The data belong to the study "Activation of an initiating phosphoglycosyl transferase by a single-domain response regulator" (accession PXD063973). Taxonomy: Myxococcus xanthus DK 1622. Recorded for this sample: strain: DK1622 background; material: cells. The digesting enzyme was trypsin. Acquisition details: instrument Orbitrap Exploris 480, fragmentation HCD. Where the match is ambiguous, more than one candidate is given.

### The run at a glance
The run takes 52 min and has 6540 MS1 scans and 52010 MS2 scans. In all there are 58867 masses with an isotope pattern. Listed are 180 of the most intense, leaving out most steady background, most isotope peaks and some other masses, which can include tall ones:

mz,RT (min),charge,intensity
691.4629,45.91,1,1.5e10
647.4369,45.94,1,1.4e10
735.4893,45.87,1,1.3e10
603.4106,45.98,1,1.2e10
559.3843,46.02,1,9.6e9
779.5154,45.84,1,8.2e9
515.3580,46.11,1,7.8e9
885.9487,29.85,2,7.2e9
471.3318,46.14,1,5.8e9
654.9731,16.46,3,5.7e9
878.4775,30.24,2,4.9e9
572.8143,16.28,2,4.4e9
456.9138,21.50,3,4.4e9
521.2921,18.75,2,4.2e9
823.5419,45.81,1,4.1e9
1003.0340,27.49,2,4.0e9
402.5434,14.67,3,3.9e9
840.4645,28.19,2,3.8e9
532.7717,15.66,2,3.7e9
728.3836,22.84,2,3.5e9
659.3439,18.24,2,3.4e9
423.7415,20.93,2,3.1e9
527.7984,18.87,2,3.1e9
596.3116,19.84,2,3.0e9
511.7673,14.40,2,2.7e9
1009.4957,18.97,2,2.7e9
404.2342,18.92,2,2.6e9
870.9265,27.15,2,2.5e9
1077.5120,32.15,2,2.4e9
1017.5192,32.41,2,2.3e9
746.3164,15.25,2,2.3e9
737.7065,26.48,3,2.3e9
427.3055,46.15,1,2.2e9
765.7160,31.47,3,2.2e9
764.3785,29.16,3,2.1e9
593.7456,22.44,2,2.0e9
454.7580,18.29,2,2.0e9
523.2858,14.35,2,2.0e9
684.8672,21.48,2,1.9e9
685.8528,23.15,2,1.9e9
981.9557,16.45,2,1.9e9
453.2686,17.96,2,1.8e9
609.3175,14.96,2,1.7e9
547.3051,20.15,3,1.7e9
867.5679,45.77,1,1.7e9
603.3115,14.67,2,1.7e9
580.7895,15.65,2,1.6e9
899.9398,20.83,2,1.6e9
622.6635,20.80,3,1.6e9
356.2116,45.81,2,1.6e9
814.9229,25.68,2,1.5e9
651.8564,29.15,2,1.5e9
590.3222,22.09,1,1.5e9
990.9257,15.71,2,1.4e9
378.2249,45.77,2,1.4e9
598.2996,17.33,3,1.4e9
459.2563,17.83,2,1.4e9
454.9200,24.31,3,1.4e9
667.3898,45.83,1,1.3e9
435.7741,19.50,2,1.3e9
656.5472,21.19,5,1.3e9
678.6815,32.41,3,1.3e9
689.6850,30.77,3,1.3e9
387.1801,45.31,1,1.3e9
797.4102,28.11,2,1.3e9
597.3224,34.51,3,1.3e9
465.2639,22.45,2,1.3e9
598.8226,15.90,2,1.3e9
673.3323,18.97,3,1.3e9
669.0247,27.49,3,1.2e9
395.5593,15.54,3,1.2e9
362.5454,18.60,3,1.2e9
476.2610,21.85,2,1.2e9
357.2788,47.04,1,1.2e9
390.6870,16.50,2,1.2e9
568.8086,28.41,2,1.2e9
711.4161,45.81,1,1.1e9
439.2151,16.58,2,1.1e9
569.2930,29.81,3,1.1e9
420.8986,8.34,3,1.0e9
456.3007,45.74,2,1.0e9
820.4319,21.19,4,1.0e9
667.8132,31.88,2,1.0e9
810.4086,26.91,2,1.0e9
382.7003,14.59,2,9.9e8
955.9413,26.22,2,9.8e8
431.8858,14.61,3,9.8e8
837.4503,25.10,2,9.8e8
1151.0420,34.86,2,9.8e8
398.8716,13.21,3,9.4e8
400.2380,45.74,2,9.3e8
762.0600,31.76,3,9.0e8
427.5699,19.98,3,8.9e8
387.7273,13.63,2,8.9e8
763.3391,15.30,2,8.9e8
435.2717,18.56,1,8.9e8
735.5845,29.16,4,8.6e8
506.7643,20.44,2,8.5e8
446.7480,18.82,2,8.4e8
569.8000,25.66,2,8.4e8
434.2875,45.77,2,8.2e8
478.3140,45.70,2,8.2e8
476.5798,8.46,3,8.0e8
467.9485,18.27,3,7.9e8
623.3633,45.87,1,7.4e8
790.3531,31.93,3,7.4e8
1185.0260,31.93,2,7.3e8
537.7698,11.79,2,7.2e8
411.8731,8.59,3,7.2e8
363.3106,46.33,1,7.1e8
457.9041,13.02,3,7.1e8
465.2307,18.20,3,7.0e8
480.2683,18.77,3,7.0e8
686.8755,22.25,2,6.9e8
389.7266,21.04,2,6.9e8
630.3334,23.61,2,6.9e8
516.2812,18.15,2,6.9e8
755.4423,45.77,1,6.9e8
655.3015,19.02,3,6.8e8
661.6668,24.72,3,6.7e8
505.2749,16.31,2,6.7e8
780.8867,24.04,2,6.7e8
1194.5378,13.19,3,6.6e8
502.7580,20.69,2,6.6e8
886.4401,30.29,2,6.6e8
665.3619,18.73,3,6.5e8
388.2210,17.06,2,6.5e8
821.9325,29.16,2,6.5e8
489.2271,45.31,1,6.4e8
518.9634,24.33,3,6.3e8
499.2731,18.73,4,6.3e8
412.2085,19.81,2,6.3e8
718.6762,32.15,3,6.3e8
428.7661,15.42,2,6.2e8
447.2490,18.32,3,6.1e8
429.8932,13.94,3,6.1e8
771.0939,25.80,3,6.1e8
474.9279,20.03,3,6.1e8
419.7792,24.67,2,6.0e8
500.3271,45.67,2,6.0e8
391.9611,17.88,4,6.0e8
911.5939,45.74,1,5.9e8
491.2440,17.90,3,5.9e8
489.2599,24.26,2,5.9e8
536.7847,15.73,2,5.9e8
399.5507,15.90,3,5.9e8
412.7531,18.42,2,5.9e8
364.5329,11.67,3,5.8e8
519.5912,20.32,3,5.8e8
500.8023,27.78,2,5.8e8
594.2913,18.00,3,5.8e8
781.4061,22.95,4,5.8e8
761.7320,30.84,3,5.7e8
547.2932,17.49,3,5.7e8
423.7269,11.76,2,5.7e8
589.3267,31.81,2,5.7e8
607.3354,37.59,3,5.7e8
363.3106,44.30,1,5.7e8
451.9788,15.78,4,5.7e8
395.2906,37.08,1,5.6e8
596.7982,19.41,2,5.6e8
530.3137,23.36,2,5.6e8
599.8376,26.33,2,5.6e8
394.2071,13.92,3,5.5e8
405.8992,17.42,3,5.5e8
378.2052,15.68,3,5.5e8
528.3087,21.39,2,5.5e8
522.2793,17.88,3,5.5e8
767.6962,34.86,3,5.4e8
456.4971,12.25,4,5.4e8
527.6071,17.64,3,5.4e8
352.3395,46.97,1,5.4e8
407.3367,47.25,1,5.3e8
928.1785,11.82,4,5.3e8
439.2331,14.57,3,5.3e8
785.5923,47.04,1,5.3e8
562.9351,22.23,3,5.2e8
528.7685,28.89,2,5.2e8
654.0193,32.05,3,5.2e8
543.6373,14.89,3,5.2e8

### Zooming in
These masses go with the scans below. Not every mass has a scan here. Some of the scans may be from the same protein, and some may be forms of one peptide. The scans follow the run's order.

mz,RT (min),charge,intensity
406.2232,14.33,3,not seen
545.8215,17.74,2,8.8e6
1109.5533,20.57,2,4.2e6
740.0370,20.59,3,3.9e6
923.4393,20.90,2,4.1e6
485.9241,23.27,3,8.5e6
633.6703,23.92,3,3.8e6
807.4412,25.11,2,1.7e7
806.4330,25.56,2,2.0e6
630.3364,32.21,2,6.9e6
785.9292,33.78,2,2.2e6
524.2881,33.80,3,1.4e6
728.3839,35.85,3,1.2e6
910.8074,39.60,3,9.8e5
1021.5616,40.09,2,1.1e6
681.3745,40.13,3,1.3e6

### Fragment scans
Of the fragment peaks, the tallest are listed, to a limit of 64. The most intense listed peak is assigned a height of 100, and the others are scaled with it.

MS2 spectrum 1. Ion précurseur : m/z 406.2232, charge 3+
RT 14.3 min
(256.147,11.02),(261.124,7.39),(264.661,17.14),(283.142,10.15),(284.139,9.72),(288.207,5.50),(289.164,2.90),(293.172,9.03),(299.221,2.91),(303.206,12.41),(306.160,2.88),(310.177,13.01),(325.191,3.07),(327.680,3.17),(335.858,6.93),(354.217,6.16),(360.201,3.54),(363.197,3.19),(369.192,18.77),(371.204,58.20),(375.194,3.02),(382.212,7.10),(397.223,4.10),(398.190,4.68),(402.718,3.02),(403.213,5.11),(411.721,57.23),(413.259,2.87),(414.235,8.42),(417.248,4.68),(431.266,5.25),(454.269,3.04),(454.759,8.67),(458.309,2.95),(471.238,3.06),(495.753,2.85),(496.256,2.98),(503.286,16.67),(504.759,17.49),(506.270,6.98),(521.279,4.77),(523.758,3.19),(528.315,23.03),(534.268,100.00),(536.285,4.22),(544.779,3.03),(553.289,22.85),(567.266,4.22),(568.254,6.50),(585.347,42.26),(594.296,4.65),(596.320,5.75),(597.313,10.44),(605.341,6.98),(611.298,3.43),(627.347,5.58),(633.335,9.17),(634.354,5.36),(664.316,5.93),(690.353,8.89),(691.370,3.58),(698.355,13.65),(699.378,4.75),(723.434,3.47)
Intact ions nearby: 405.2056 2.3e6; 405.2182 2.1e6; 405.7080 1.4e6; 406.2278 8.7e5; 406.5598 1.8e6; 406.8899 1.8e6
Best hit: LGFLPGDLQEK (confidence 65%)
Identified fragments: {"413.259": "b4-H2O", "431.266": "b4", "528.315": "b5", "585.347": "b6"}

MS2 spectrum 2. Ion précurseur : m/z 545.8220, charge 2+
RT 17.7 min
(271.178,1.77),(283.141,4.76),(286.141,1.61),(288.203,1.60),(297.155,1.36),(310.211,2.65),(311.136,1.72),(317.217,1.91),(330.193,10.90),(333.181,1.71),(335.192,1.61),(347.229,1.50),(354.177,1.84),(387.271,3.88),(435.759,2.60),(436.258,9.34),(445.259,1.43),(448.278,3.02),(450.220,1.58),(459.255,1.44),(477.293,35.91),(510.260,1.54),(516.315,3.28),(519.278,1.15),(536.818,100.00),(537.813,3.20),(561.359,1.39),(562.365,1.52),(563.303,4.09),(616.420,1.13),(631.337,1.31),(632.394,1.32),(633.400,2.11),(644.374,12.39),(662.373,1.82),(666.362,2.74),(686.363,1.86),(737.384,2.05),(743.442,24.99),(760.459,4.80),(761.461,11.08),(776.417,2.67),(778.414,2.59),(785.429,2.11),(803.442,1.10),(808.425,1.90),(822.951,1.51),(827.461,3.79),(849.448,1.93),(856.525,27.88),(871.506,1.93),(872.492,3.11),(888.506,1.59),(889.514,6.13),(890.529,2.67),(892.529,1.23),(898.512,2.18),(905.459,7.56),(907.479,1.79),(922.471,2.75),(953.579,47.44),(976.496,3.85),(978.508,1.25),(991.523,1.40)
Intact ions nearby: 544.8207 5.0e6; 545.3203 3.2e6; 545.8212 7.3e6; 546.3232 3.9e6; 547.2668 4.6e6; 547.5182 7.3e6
Best hit: HPLVQEVIR (confidence 99%)
Identified fragments: {"271.178": "y2-NH3", "288.203": "y2", "310.211": "internal-PLV", "330.193": "b3-H2O", "387.271": "y3", "477.293": "y8^2", "516.315": "y4", "536.818": "p-H2O^2", "644.374": "y5", "686.363": "b6-H2O", "743.442": "y6", "785.429": "b7-H2O", "803.442": "b7", "856.525": "y7", "898.512": "b8-H2O", "953.579": "y8"}
Probably mixed in: LAENVLDSTK (2+), giving y3 335.192, y4 450.220, y5 563.303, y6 662.373, y7 776.417, y8 905.459, y9 976.496

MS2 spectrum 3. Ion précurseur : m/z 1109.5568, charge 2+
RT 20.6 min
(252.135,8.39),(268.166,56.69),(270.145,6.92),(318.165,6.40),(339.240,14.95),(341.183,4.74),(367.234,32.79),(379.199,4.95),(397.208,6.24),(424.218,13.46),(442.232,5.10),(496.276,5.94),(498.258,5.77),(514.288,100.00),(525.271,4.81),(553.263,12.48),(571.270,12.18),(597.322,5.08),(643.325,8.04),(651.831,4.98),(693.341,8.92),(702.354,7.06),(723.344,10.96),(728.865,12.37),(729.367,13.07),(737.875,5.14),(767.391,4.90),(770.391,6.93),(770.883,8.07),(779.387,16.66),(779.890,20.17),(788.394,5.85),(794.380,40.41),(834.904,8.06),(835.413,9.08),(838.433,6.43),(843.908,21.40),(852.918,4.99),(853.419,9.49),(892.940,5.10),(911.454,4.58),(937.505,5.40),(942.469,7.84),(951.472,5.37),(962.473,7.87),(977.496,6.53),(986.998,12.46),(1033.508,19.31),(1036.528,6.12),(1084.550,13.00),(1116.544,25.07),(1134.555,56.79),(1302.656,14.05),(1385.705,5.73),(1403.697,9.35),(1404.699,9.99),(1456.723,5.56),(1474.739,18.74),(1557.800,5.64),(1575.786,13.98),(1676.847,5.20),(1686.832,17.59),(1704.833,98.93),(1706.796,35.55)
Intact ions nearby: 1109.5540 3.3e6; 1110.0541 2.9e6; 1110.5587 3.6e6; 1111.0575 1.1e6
Best hit: EAATAAAHAPAATPATATEPVAVE (confidence 90%)
Identified fragments: {"252.135": "internal-ATP-H2O", "268.166": "internal-PVA", "270.145": "internal-ATP", "318.165": "y3", "341.183": "internal-PAAT", "367.234": "internal-PVAV", "397.208": "internal-EPVA", "442.232": "internal-PATAT", "496.276": "y5-H2O", "514.288": "y5", "643.325": "y6", "651.831": "b15^2", "693.341": "b16-H2O^2", "702.354": "b16^2", "723.344": "b8", "728.865": "b17-H2O^2", "729.367": "b17-H2O^2 M+1", "737.875": "b17^2", "779.387": "b18-H2O^2", "779.890": "b18-H2O^2 M+1", "788.394": "b18^2", "794.380": "b9", "843.908": "b19-H2O^2", "852.918": "b19^2", "853.419": "b19^2 M+1", "962.473": "b11", "977.496": "b22-H2O^2", "1033.508": "b12", "1084.550": "y11", "1116.544": "b13-H2O", "1134.555": "b13", "1302.656": "b15", "1385.705": "b16-H2O", "1403.697": "b16", "1404.699": "b16 M+1", "1456.723": "b17-H2O", "1474.739": "b17", "1575.786": "b18", "1686.832": "b19-H2O", "1704.833": "b19"}

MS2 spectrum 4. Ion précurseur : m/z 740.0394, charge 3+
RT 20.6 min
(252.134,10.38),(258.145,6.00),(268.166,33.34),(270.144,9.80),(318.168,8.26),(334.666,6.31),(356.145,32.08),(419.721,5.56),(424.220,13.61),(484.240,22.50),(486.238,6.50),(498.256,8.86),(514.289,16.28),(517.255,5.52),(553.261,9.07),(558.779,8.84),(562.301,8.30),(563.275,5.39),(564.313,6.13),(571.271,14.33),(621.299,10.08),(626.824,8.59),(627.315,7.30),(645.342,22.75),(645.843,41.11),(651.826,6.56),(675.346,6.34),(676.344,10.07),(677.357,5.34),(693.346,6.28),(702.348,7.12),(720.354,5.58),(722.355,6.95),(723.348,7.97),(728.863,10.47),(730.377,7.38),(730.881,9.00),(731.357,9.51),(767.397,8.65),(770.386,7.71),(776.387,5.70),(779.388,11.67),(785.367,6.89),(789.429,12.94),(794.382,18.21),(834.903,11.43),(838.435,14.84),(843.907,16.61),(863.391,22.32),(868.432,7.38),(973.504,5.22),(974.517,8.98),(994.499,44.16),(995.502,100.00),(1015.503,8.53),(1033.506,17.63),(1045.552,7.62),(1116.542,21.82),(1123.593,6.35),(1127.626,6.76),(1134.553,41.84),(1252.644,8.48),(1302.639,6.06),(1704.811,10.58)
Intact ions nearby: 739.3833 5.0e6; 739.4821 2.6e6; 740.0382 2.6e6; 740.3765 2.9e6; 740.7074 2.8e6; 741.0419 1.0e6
The same neutral mass as scan 3, at another charge and at about the same time. Recurring here: that scan's b12, b13, b15, b15^2, b16^2, b19, y3 and y5.
Best hit: EAATAAAHAPAATPATATEPVAVE (confidence 90%)
Identified fragments: {"252.134": "internal-ATP-H2O", "268.166": "internal-PVA", "270.144": "internal-ATP", "318.168": "y3", "514.289": "y5", "517.255": "b12^2", "558.779": "b13-H2O^2", "571.271": "internal-PATATE", "651.826": "b15^2", "693.346": "b16-H2O^2", "702.348": "b16^2", "723.348": "b8", "728.863": "b17-H2O^2", "779.388": "b18-H2O^2", "794.382": "b9", "843.907": "b19-H2O^2", "1015.503": "b12-H2O", "1033.506": "b12", "1116.542": "b13-H2O", "1134.553": "b13", "1302.639": "b15", "1704.811": "b19"}

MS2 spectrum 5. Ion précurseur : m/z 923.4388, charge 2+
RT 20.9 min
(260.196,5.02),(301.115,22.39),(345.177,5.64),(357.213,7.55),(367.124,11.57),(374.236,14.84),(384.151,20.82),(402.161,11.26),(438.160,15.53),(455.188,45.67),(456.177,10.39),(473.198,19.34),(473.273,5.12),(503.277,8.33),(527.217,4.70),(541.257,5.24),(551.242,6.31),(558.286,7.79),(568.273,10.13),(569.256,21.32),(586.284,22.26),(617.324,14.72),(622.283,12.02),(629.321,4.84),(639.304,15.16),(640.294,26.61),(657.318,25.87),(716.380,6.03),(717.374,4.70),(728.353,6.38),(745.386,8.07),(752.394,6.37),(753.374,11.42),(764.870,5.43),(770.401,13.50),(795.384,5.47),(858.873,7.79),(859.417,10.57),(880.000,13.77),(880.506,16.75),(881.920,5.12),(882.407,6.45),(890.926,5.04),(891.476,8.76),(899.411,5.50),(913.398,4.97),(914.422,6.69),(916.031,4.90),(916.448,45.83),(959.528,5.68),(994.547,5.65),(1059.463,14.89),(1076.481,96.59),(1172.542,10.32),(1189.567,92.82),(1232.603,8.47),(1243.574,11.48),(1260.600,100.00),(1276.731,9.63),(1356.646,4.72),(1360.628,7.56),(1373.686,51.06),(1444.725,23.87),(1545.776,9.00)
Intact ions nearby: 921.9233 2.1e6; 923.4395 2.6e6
Best hit: DNATALALC[Carbamidomethyl]GNQNENLK (confidence 99%)
Identified fragments: {"260.196": "y2", "301.115": "b3", "357.213": "y3-NH3", "374.236": "y3", "384.151": "b4-H2O", "402.161": "b4", "455.188": "b5-H2O", "456.177": "b5-NH3", "473.198": "b5", "503.277": "y4", "558.286": "a6", "568.273": "b6-H2O", "569.256": "b6-NH3", "586.284": "b6", "617.324": "y5", "622.283": "y11-NH3^2", "629.321": "a7", "639.304": "b7-H2O", "640.294": "b7-NH3", "657.318": "b7", "728.353": "y6-NH3", "745.386": "y6", "752.394": "b8-H2O", "753.374": "b8-NH3", "764.870": "y14-NH3^2", "770.401": "b8", "859.417": "y7", "899.411": "y8-NH3", "913.398": "b9-NH3", "914.422": "p-H2O^2", "916.448": "y8", "1059.463": "y9-NH3", "1076.481": "y9", "1172.542": "y10-NH3", "1189.567": "y10", "1243.574": "y11-NH3", "1260.600": "y11", "1356.646": "y12-NH3", "1373.686": "y12", "1444.725": "y13", "1545.776": "y14"}

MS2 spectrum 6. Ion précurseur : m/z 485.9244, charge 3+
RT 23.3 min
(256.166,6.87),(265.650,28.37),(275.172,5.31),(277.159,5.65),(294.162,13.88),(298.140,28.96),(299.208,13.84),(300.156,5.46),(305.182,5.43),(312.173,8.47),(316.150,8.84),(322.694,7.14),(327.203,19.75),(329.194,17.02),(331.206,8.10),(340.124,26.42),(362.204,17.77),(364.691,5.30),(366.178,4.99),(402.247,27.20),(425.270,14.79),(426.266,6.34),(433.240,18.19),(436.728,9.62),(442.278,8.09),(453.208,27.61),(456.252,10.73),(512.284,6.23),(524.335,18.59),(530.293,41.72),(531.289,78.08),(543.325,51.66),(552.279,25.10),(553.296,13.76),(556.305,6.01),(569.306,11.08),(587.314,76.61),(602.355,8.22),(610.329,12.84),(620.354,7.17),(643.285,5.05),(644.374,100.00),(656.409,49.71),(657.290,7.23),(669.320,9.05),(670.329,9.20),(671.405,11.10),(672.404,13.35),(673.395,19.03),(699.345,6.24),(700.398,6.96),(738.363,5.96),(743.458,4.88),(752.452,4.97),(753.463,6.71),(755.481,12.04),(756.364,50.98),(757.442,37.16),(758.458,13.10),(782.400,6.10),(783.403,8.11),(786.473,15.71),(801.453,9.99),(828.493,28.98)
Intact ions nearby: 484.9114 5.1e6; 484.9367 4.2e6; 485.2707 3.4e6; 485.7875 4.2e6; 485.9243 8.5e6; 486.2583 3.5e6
Best hit: SHDIVFGIGPAGTGK (confidence 99%)
Identified fragments: {"265.650": "y6^2", "294.162": "y7^2", "305.182": "y3", "340.124": "b3", "362.204": "y4", "366.178": "internal-HDI", "433.240": "y5", "453.208": "b4", "512.284": "y6-H2O", "530.293": "y6", "552.279": "b5", "569.306": "y7-H2O", "587.314": "y7", "699.345": "b6", "700.398": "y8", "738.363": "b7-H2O", "756.364": "b7"}
Probably mixed in: AAALLEAVGR (2+), giving b4 327.203, y3 331.206, y4 402.247, y5 531.289, y6 644.374, y8 828.493

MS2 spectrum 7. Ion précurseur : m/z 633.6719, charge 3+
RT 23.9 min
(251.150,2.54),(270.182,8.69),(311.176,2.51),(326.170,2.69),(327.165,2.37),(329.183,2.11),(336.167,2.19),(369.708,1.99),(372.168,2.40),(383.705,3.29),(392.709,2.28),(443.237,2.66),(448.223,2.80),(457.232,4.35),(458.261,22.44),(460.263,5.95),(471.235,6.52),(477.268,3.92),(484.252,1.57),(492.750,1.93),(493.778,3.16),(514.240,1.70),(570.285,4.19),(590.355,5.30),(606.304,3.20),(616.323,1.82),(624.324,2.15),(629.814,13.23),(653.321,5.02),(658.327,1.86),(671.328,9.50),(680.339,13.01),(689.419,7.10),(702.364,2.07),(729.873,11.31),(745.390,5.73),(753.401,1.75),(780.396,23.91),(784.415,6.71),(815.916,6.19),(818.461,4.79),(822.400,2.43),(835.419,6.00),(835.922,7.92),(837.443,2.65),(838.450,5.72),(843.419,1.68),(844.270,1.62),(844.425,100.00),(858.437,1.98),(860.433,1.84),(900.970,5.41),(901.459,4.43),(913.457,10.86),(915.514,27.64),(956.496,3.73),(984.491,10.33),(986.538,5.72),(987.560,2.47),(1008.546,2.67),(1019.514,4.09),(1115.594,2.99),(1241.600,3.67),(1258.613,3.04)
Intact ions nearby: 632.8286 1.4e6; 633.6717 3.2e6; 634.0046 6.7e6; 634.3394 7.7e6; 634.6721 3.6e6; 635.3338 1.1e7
Best hit: MRNPATLEAPEVLTASAK (confidence 99%)
Identified fragments: {"326.170": "internal-PEV", "327.165": "b6-H2O^2", "336.167": "b6^2", "383.705": "b7-H2O^2", "392.709": "b7^2", "448.223": "b8-H2O^2", "457.232": "b8^2", "458.261": "y9^2", "477.268": "y5", "492.750": "b9^2", "493.778": "y10^2", "570.285": "b5", "590.355": "y6", "653.321": "b6-H2O", "671.328": "b6", "689.419": "y7", "784.415": "b7", "818.461": "y8", "913.457": "b8", "915.514": "y9", "956.496": "a9", "984.491": "b9", "1115.594": "y11"}

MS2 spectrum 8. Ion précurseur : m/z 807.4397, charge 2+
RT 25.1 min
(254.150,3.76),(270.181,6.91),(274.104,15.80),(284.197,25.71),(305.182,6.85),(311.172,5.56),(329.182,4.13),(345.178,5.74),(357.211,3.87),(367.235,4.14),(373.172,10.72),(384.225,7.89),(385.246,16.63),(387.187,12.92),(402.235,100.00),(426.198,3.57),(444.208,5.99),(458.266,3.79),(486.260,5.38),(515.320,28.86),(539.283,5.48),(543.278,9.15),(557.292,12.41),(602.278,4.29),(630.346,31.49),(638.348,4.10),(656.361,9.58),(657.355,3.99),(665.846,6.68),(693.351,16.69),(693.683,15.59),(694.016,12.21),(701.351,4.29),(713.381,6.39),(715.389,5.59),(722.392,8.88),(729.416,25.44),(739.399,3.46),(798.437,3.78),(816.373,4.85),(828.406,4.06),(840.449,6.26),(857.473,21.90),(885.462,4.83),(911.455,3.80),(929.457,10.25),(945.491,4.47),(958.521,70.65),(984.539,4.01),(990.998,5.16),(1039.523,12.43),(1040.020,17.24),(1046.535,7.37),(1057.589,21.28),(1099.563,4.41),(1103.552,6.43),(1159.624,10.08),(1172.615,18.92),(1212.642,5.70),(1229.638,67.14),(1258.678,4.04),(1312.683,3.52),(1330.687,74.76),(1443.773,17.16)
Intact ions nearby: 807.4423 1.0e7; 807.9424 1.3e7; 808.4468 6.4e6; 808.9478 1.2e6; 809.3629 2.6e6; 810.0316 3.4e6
Best hit: AVITGDVTQVDLPTGK (confidence 99%)
Identified fragments: {"274.104": "internal-TGD", "284.197": "b3", "305.182": "y3", "311.172": "internal-VTQ-H2O", "329.182": "internal-VTQ", "367.235": "b4-H2O", "373.172": "internal-TGDV", "384.225": "y4-H2O", "385.246": "b4", "387.187": "internal-ITGD", "402.235": "y4", "444.208": "internal-DVTQ", "515.320": "y5", "539.283": "b6-H2O", "557.292": "b6", "630.346": "y6", "638.348": "b7-H2O", "656.361": "b7", "665.846": "y13^2", "713.381": "y14-H2O^2", "722.392": "y14^2", "729.416": "y7", "739.399": "b8-H2O", "798.437": "p-H2O^2", "840.449": "y8-NH3", "857.473": "y8", "885.462": "b9", "958.521": "y9", "984.539": "b10", "1057.589": "y10", "1099.563": "b11", "1172.615": "y11", "1212.642": "b12", "1229.638": "y12", "1312.683": "y13-H2O", "1330.687": "y13", "1443.773": "y14"}
Probably mixed in: TAALVLTTEPATAEVK (2+), giving b4 357.211, y9 945.491, y10 1046.535, y11 1159.624

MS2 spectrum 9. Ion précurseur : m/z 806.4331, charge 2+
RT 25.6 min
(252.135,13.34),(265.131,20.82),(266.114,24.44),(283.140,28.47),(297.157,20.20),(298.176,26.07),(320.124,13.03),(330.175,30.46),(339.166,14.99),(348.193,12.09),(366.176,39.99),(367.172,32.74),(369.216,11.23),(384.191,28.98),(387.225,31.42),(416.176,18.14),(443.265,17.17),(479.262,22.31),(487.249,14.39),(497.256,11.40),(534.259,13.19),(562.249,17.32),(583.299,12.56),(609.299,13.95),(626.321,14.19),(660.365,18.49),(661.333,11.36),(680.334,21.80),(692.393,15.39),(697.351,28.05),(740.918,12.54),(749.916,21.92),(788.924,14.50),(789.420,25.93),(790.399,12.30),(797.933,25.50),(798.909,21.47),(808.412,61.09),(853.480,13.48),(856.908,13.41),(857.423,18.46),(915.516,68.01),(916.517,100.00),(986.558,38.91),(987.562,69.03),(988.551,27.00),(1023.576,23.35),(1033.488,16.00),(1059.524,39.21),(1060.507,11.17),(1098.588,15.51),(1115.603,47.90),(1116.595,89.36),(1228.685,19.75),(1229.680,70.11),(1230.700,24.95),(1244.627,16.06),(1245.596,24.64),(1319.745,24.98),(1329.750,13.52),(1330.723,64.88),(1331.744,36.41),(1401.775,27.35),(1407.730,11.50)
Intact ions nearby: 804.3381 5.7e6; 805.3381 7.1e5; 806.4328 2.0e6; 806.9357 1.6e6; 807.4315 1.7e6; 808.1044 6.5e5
Relative to scan 7, this peptide measures about 287.14 Da lighter. Shared peaks include that scan's y9 and y11. Moved by the same mass: that scan's b5 to 283.140 (b3 here), b6 to 384.191 (b4 here), b8 to 626.321 (b6 here), b9 to 697.351 (b7 here).
Best hit: NPATLEAPEVLTASAK (confidence 90%)
Identified fragments: {"265.131": "b3-H2O", "266.114": "b3-NH3", "283.140": "b3", "366.176": "b4-H2O", "384.191": "b4", "479.262": "b5-H2O", "609.299": "b6-NH3", "626.321": "b6", "680.334": "b7-NH3", "697.351": "b7", "740.918": "y15-NH3^2", "797.933": "p-NH3^2", "915.516": "y9", "986.558": "y10", "1098.588": "y11-NH3", "1115.603": "y11", "1228.685": "y12", "1329.750": "y13"}

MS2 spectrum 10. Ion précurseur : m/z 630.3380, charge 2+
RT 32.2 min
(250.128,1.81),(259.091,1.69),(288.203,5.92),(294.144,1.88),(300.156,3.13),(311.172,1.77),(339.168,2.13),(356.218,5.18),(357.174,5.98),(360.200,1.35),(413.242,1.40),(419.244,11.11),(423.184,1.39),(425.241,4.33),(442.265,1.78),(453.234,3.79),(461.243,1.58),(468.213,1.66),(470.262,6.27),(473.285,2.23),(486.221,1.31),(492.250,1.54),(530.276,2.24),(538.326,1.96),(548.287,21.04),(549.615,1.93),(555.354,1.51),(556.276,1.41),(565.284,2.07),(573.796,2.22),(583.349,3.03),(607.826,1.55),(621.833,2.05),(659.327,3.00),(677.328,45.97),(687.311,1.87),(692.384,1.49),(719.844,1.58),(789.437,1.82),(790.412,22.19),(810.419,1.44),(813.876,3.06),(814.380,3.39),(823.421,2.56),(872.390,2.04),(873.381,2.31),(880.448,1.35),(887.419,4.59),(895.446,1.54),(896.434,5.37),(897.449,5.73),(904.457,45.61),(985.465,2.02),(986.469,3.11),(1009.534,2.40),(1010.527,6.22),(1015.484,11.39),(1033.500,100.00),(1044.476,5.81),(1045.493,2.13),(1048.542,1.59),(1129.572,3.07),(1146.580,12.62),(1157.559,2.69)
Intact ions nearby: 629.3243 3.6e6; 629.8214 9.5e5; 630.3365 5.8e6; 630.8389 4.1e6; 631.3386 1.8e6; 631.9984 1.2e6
Best hit: LLENLEEMIR (confidence 99%)
Identified fragments: {"259.091": "internal-EE", "288.203": "y2", "339.168": "y5^2", "356.218": "b3", "419.244": "y3", "442.265": "a4", "453.234": "b4-NH3", "470.262": "b4", "486.221": "internal-ENLE", "530.276": "y4-H2O", "548.287": "y4", "555.354": "a5", "565.284": "y9-NH3^2", "573.796": "y9^2", "583.349": "b5", "677.328": "y5", "790.412": "y6", "823.421": "b7-H2O", "904.457": "y7", "1015.484": "y8-H2O", "1033.500": "y8", "1146.580": "y9"}

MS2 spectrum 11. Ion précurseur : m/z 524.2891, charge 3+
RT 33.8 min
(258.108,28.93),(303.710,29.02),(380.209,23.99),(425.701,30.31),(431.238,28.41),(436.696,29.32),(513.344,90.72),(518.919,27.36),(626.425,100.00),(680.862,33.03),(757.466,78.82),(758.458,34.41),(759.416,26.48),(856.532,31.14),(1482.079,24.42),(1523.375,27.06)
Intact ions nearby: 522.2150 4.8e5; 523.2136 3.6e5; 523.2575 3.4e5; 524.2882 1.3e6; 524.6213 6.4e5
Best hit: GAESLQEVMLGPVLK (confidence 90%)
Identified fragments: {"258.108": "b3", "513.344": "y5", "626.425": "y6", "757.466": "y7", "856.532": "y8"}

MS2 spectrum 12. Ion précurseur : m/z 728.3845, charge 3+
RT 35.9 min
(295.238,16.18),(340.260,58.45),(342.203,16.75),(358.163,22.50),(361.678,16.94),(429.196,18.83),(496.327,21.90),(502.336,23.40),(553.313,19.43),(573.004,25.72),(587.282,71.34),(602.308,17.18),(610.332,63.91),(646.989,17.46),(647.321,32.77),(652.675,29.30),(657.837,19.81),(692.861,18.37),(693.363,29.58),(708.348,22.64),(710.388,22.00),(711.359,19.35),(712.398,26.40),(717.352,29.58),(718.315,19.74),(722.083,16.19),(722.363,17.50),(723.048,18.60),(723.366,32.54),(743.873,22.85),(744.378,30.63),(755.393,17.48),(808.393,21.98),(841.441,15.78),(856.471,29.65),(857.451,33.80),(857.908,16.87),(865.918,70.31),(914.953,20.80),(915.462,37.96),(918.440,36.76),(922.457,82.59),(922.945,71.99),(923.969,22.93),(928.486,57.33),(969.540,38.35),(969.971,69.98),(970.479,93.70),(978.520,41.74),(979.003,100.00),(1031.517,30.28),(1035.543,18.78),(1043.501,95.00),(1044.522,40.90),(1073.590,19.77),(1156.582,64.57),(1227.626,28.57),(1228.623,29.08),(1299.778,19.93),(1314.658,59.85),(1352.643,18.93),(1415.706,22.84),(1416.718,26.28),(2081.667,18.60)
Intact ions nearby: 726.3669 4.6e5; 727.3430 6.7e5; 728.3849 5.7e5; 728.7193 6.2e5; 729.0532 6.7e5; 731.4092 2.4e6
Best hit: LLILDEATSALDSESEHLVK (confidence 99%)
Identified fragments: {"340.260": "b3", "342.203": "internal-ILD", "358.163": "internal-LDE", "429.196": "internal-LDEA", "496.327": "y4", "657.837": "y12^2", "708.348": "y13^2", "712.398": "y6", "743.873": "y14^2", "744.378": "y14^2 M+1", "808.393": "y15^2", "841.441": "y7", "865.918": "y16^2", "922.457": "y17^2", "928.486": "y8", "969.971": "y18-H2O^2", "970.479": "y18-NH3^2", "979.003": "y18^2", "1035.543": "y19^2", "1043.501": "y9", "1156.582": "y10", "1227.626": "y11", "1228.623": "y11 M+1", "1314.658": "y12", "1415.706": "y13", "1416.718": "y13 M+1"}

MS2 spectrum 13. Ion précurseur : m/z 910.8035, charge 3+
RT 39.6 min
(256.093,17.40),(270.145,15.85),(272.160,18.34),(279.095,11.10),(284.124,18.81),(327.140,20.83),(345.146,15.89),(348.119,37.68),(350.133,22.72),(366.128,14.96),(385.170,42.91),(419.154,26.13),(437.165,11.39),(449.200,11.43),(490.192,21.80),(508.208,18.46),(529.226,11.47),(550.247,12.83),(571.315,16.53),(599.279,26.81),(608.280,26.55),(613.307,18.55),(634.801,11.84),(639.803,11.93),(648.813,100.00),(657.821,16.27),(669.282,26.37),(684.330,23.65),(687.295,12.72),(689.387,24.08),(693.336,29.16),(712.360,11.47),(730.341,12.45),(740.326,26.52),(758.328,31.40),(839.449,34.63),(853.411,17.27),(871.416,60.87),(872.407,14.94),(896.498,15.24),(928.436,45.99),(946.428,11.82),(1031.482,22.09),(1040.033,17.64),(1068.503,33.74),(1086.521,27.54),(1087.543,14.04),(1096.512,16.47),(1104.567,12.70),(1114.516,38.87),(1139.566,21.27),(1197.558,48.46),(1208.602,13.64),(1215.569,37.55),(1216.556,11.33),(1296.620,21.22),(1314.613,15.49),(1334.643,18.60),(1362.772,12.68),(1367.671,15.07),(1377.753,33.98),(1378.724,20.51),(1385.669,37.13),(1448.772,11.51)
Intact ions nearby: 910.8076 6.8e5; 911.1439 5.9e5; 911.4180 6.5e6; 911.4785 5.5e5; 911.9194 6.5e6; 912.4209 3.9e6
Best hit: DVPVLQGLDMDVAPGEVVALVGHSGAGK (confidence 60%)
Identified fragments: {"613.307": "y7", "839.449": "y26^3", "896.498": "y10", "1040.033": "y22^2", "1377.753": "y15"}

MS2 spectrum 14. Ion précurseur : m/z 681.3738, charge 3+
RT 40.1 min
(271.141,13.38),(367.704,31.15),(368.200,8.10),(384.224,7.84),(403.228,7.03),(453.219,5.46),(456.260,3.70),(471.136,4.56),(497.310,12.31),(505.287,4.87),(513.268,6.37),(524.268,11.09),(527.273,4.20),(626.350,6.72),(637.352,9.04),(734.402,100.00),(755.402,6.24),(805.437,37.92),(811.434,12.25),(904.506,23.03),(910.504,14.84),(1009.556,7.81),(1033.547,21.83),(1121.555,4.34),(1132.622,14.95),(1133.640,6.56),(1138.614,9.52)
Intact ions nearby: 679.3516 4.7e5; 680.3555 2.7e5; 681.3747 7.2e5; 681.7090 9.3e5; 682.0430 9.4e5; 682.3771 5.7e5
Best hit: AAQLLEQGVVEVAPLAFMR (confidence 99%)
Identified fragments: {"271.141": "b3", "367.704": "y6^2", "384.224": "b4", "403.228": "y7^2", "453.219": "y3", "497.310": "b5", "524.268": "y4", "626.350": "b6", "637.352": "y5", "734.402": "y6", "805.437": "y7", "811.434": "b8", "904.506": "y8", "910.504": "b9", "1009.556": "b10", "1033.547": "y9", "1132.622": "y10", "1138.614": "b11"}

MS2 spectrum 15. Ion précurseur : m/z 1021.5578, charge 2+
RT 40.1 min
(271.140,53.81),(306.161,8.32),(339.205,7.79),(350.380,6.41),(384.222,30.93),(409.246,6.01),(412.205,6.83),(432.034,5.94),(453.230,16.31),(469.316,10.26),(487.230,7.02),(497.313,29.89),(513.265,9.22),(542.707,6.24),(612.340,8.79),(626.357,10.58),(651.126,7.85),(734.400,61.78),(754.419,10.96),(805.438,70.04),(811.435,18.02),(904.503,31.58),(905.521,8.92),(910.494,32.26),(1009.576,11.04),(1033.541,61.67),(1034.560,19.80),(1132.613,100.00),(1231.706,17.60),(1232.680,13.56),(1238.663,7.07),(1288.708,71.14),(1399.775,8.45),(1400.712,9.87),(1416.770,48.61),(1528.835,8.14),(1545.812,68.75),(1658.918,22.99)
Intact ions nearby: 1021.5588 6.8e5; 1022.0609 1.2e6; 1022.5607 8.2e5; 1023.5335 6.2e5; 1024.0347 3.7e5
The same neutral mass as scan 14, at another charge and at about the same time. The peaks in common include that scan's b9, b10, y3, y6, y7, y8, y9 and y10.
Best hit: AAQLLEQGVVEVAPLAFMR (confidence 99%)
Identified fragments: {"271.140": "b3", "306.161": "y2", "384.222": "b4", "453.230": "y3", "469.316": "a5", "497.313": "b5", "626.357": "b6", "734.400": "y6", "754.419": "b7", "805.438": "y7", "811.435": "b8", "904.503": "y8", "910.494": "b9", "1009.576": "b10", "1033.541": "y9", "1132.613": "y10", "1231.706": "y11", "1288.708": "y12", "1416.770": "y13", "1545.812": "y14", "1658.918": "y15"}

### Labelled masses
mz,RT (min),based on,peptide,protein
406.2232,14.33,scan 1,LGFLPGDLQEK (uncertain),"PhoH-like protein (Q1D373), if the peptide is right"
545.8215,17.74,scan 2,HPLVQEVIR,PhoH-like protein (Q1D373)
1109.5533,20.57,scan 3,EAATAAAHAPAATPATATEPVAVE,PhoH-like protein (Q1D373)
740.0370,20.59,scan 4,EAATAAAHAPAATPATATEPVAVE,PhoH-like protein (Q1D373)
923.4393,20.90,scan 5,DNATALALC[Carbamidomethyl]GNQNENLK,PhoH-like protein (Q1D373)
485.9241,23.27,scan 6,SHDIVFGIGPAGTGK,PhoH-like protein (Q1D373)
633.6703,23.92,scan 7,MRNPATLEAPEVLTASAK,PhoH-like protein (Q1D373)
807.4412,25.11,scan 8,AVITGDVTQVDLPTGK,PhoH-like protein (Q1D373)
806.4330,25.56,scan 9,NPATLEAPEVLTASAK,PhoH-like protein (Q1D373)
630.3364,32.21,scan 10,LLENLEEMIR,PhoH-like protein (Q1D373)
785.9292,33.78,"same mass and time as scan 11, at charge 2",GAESLQEVMLGPVLK,PhoH-like protein (Q1D373)
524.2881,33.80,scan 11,GAESLQEVMLGPVLK,PhoH-like protein (Q1D373)
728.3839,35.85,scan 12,LLILDEATSALDSESEHLVK,"Efflux ABC transporter, permease/ATP-binding protein (Q1D203)"
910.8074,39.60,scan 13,DVPVLQGLDMDVAPGEVVALVGHSGAGK (uncertain),"Efflux ABC transporter, permease/ATP-binding protein (Q1D203), if the peptide is right"
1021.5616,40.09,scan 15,AAQLLEQGVVEVAPLAFMR,PhoH-like protein (Q1D373)
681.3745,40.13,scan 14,AAQLLEQGVVEVAPLAFMR,PhoH-like protein (Q1D373)

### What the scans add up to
- Scans 2, 3, 4, 5, 6, 7, 8, 9, 10, 11, 14 and 15: 10 peptides of PhoH-like protein (MXAN_4738, Q1D373). These scans cover residues 1-18, 23-39, 71-80, 100-114, 137-151, 215-233, 268-283, 313-321 and 338-361 of its 361 residues. Scan 1 may belong here too.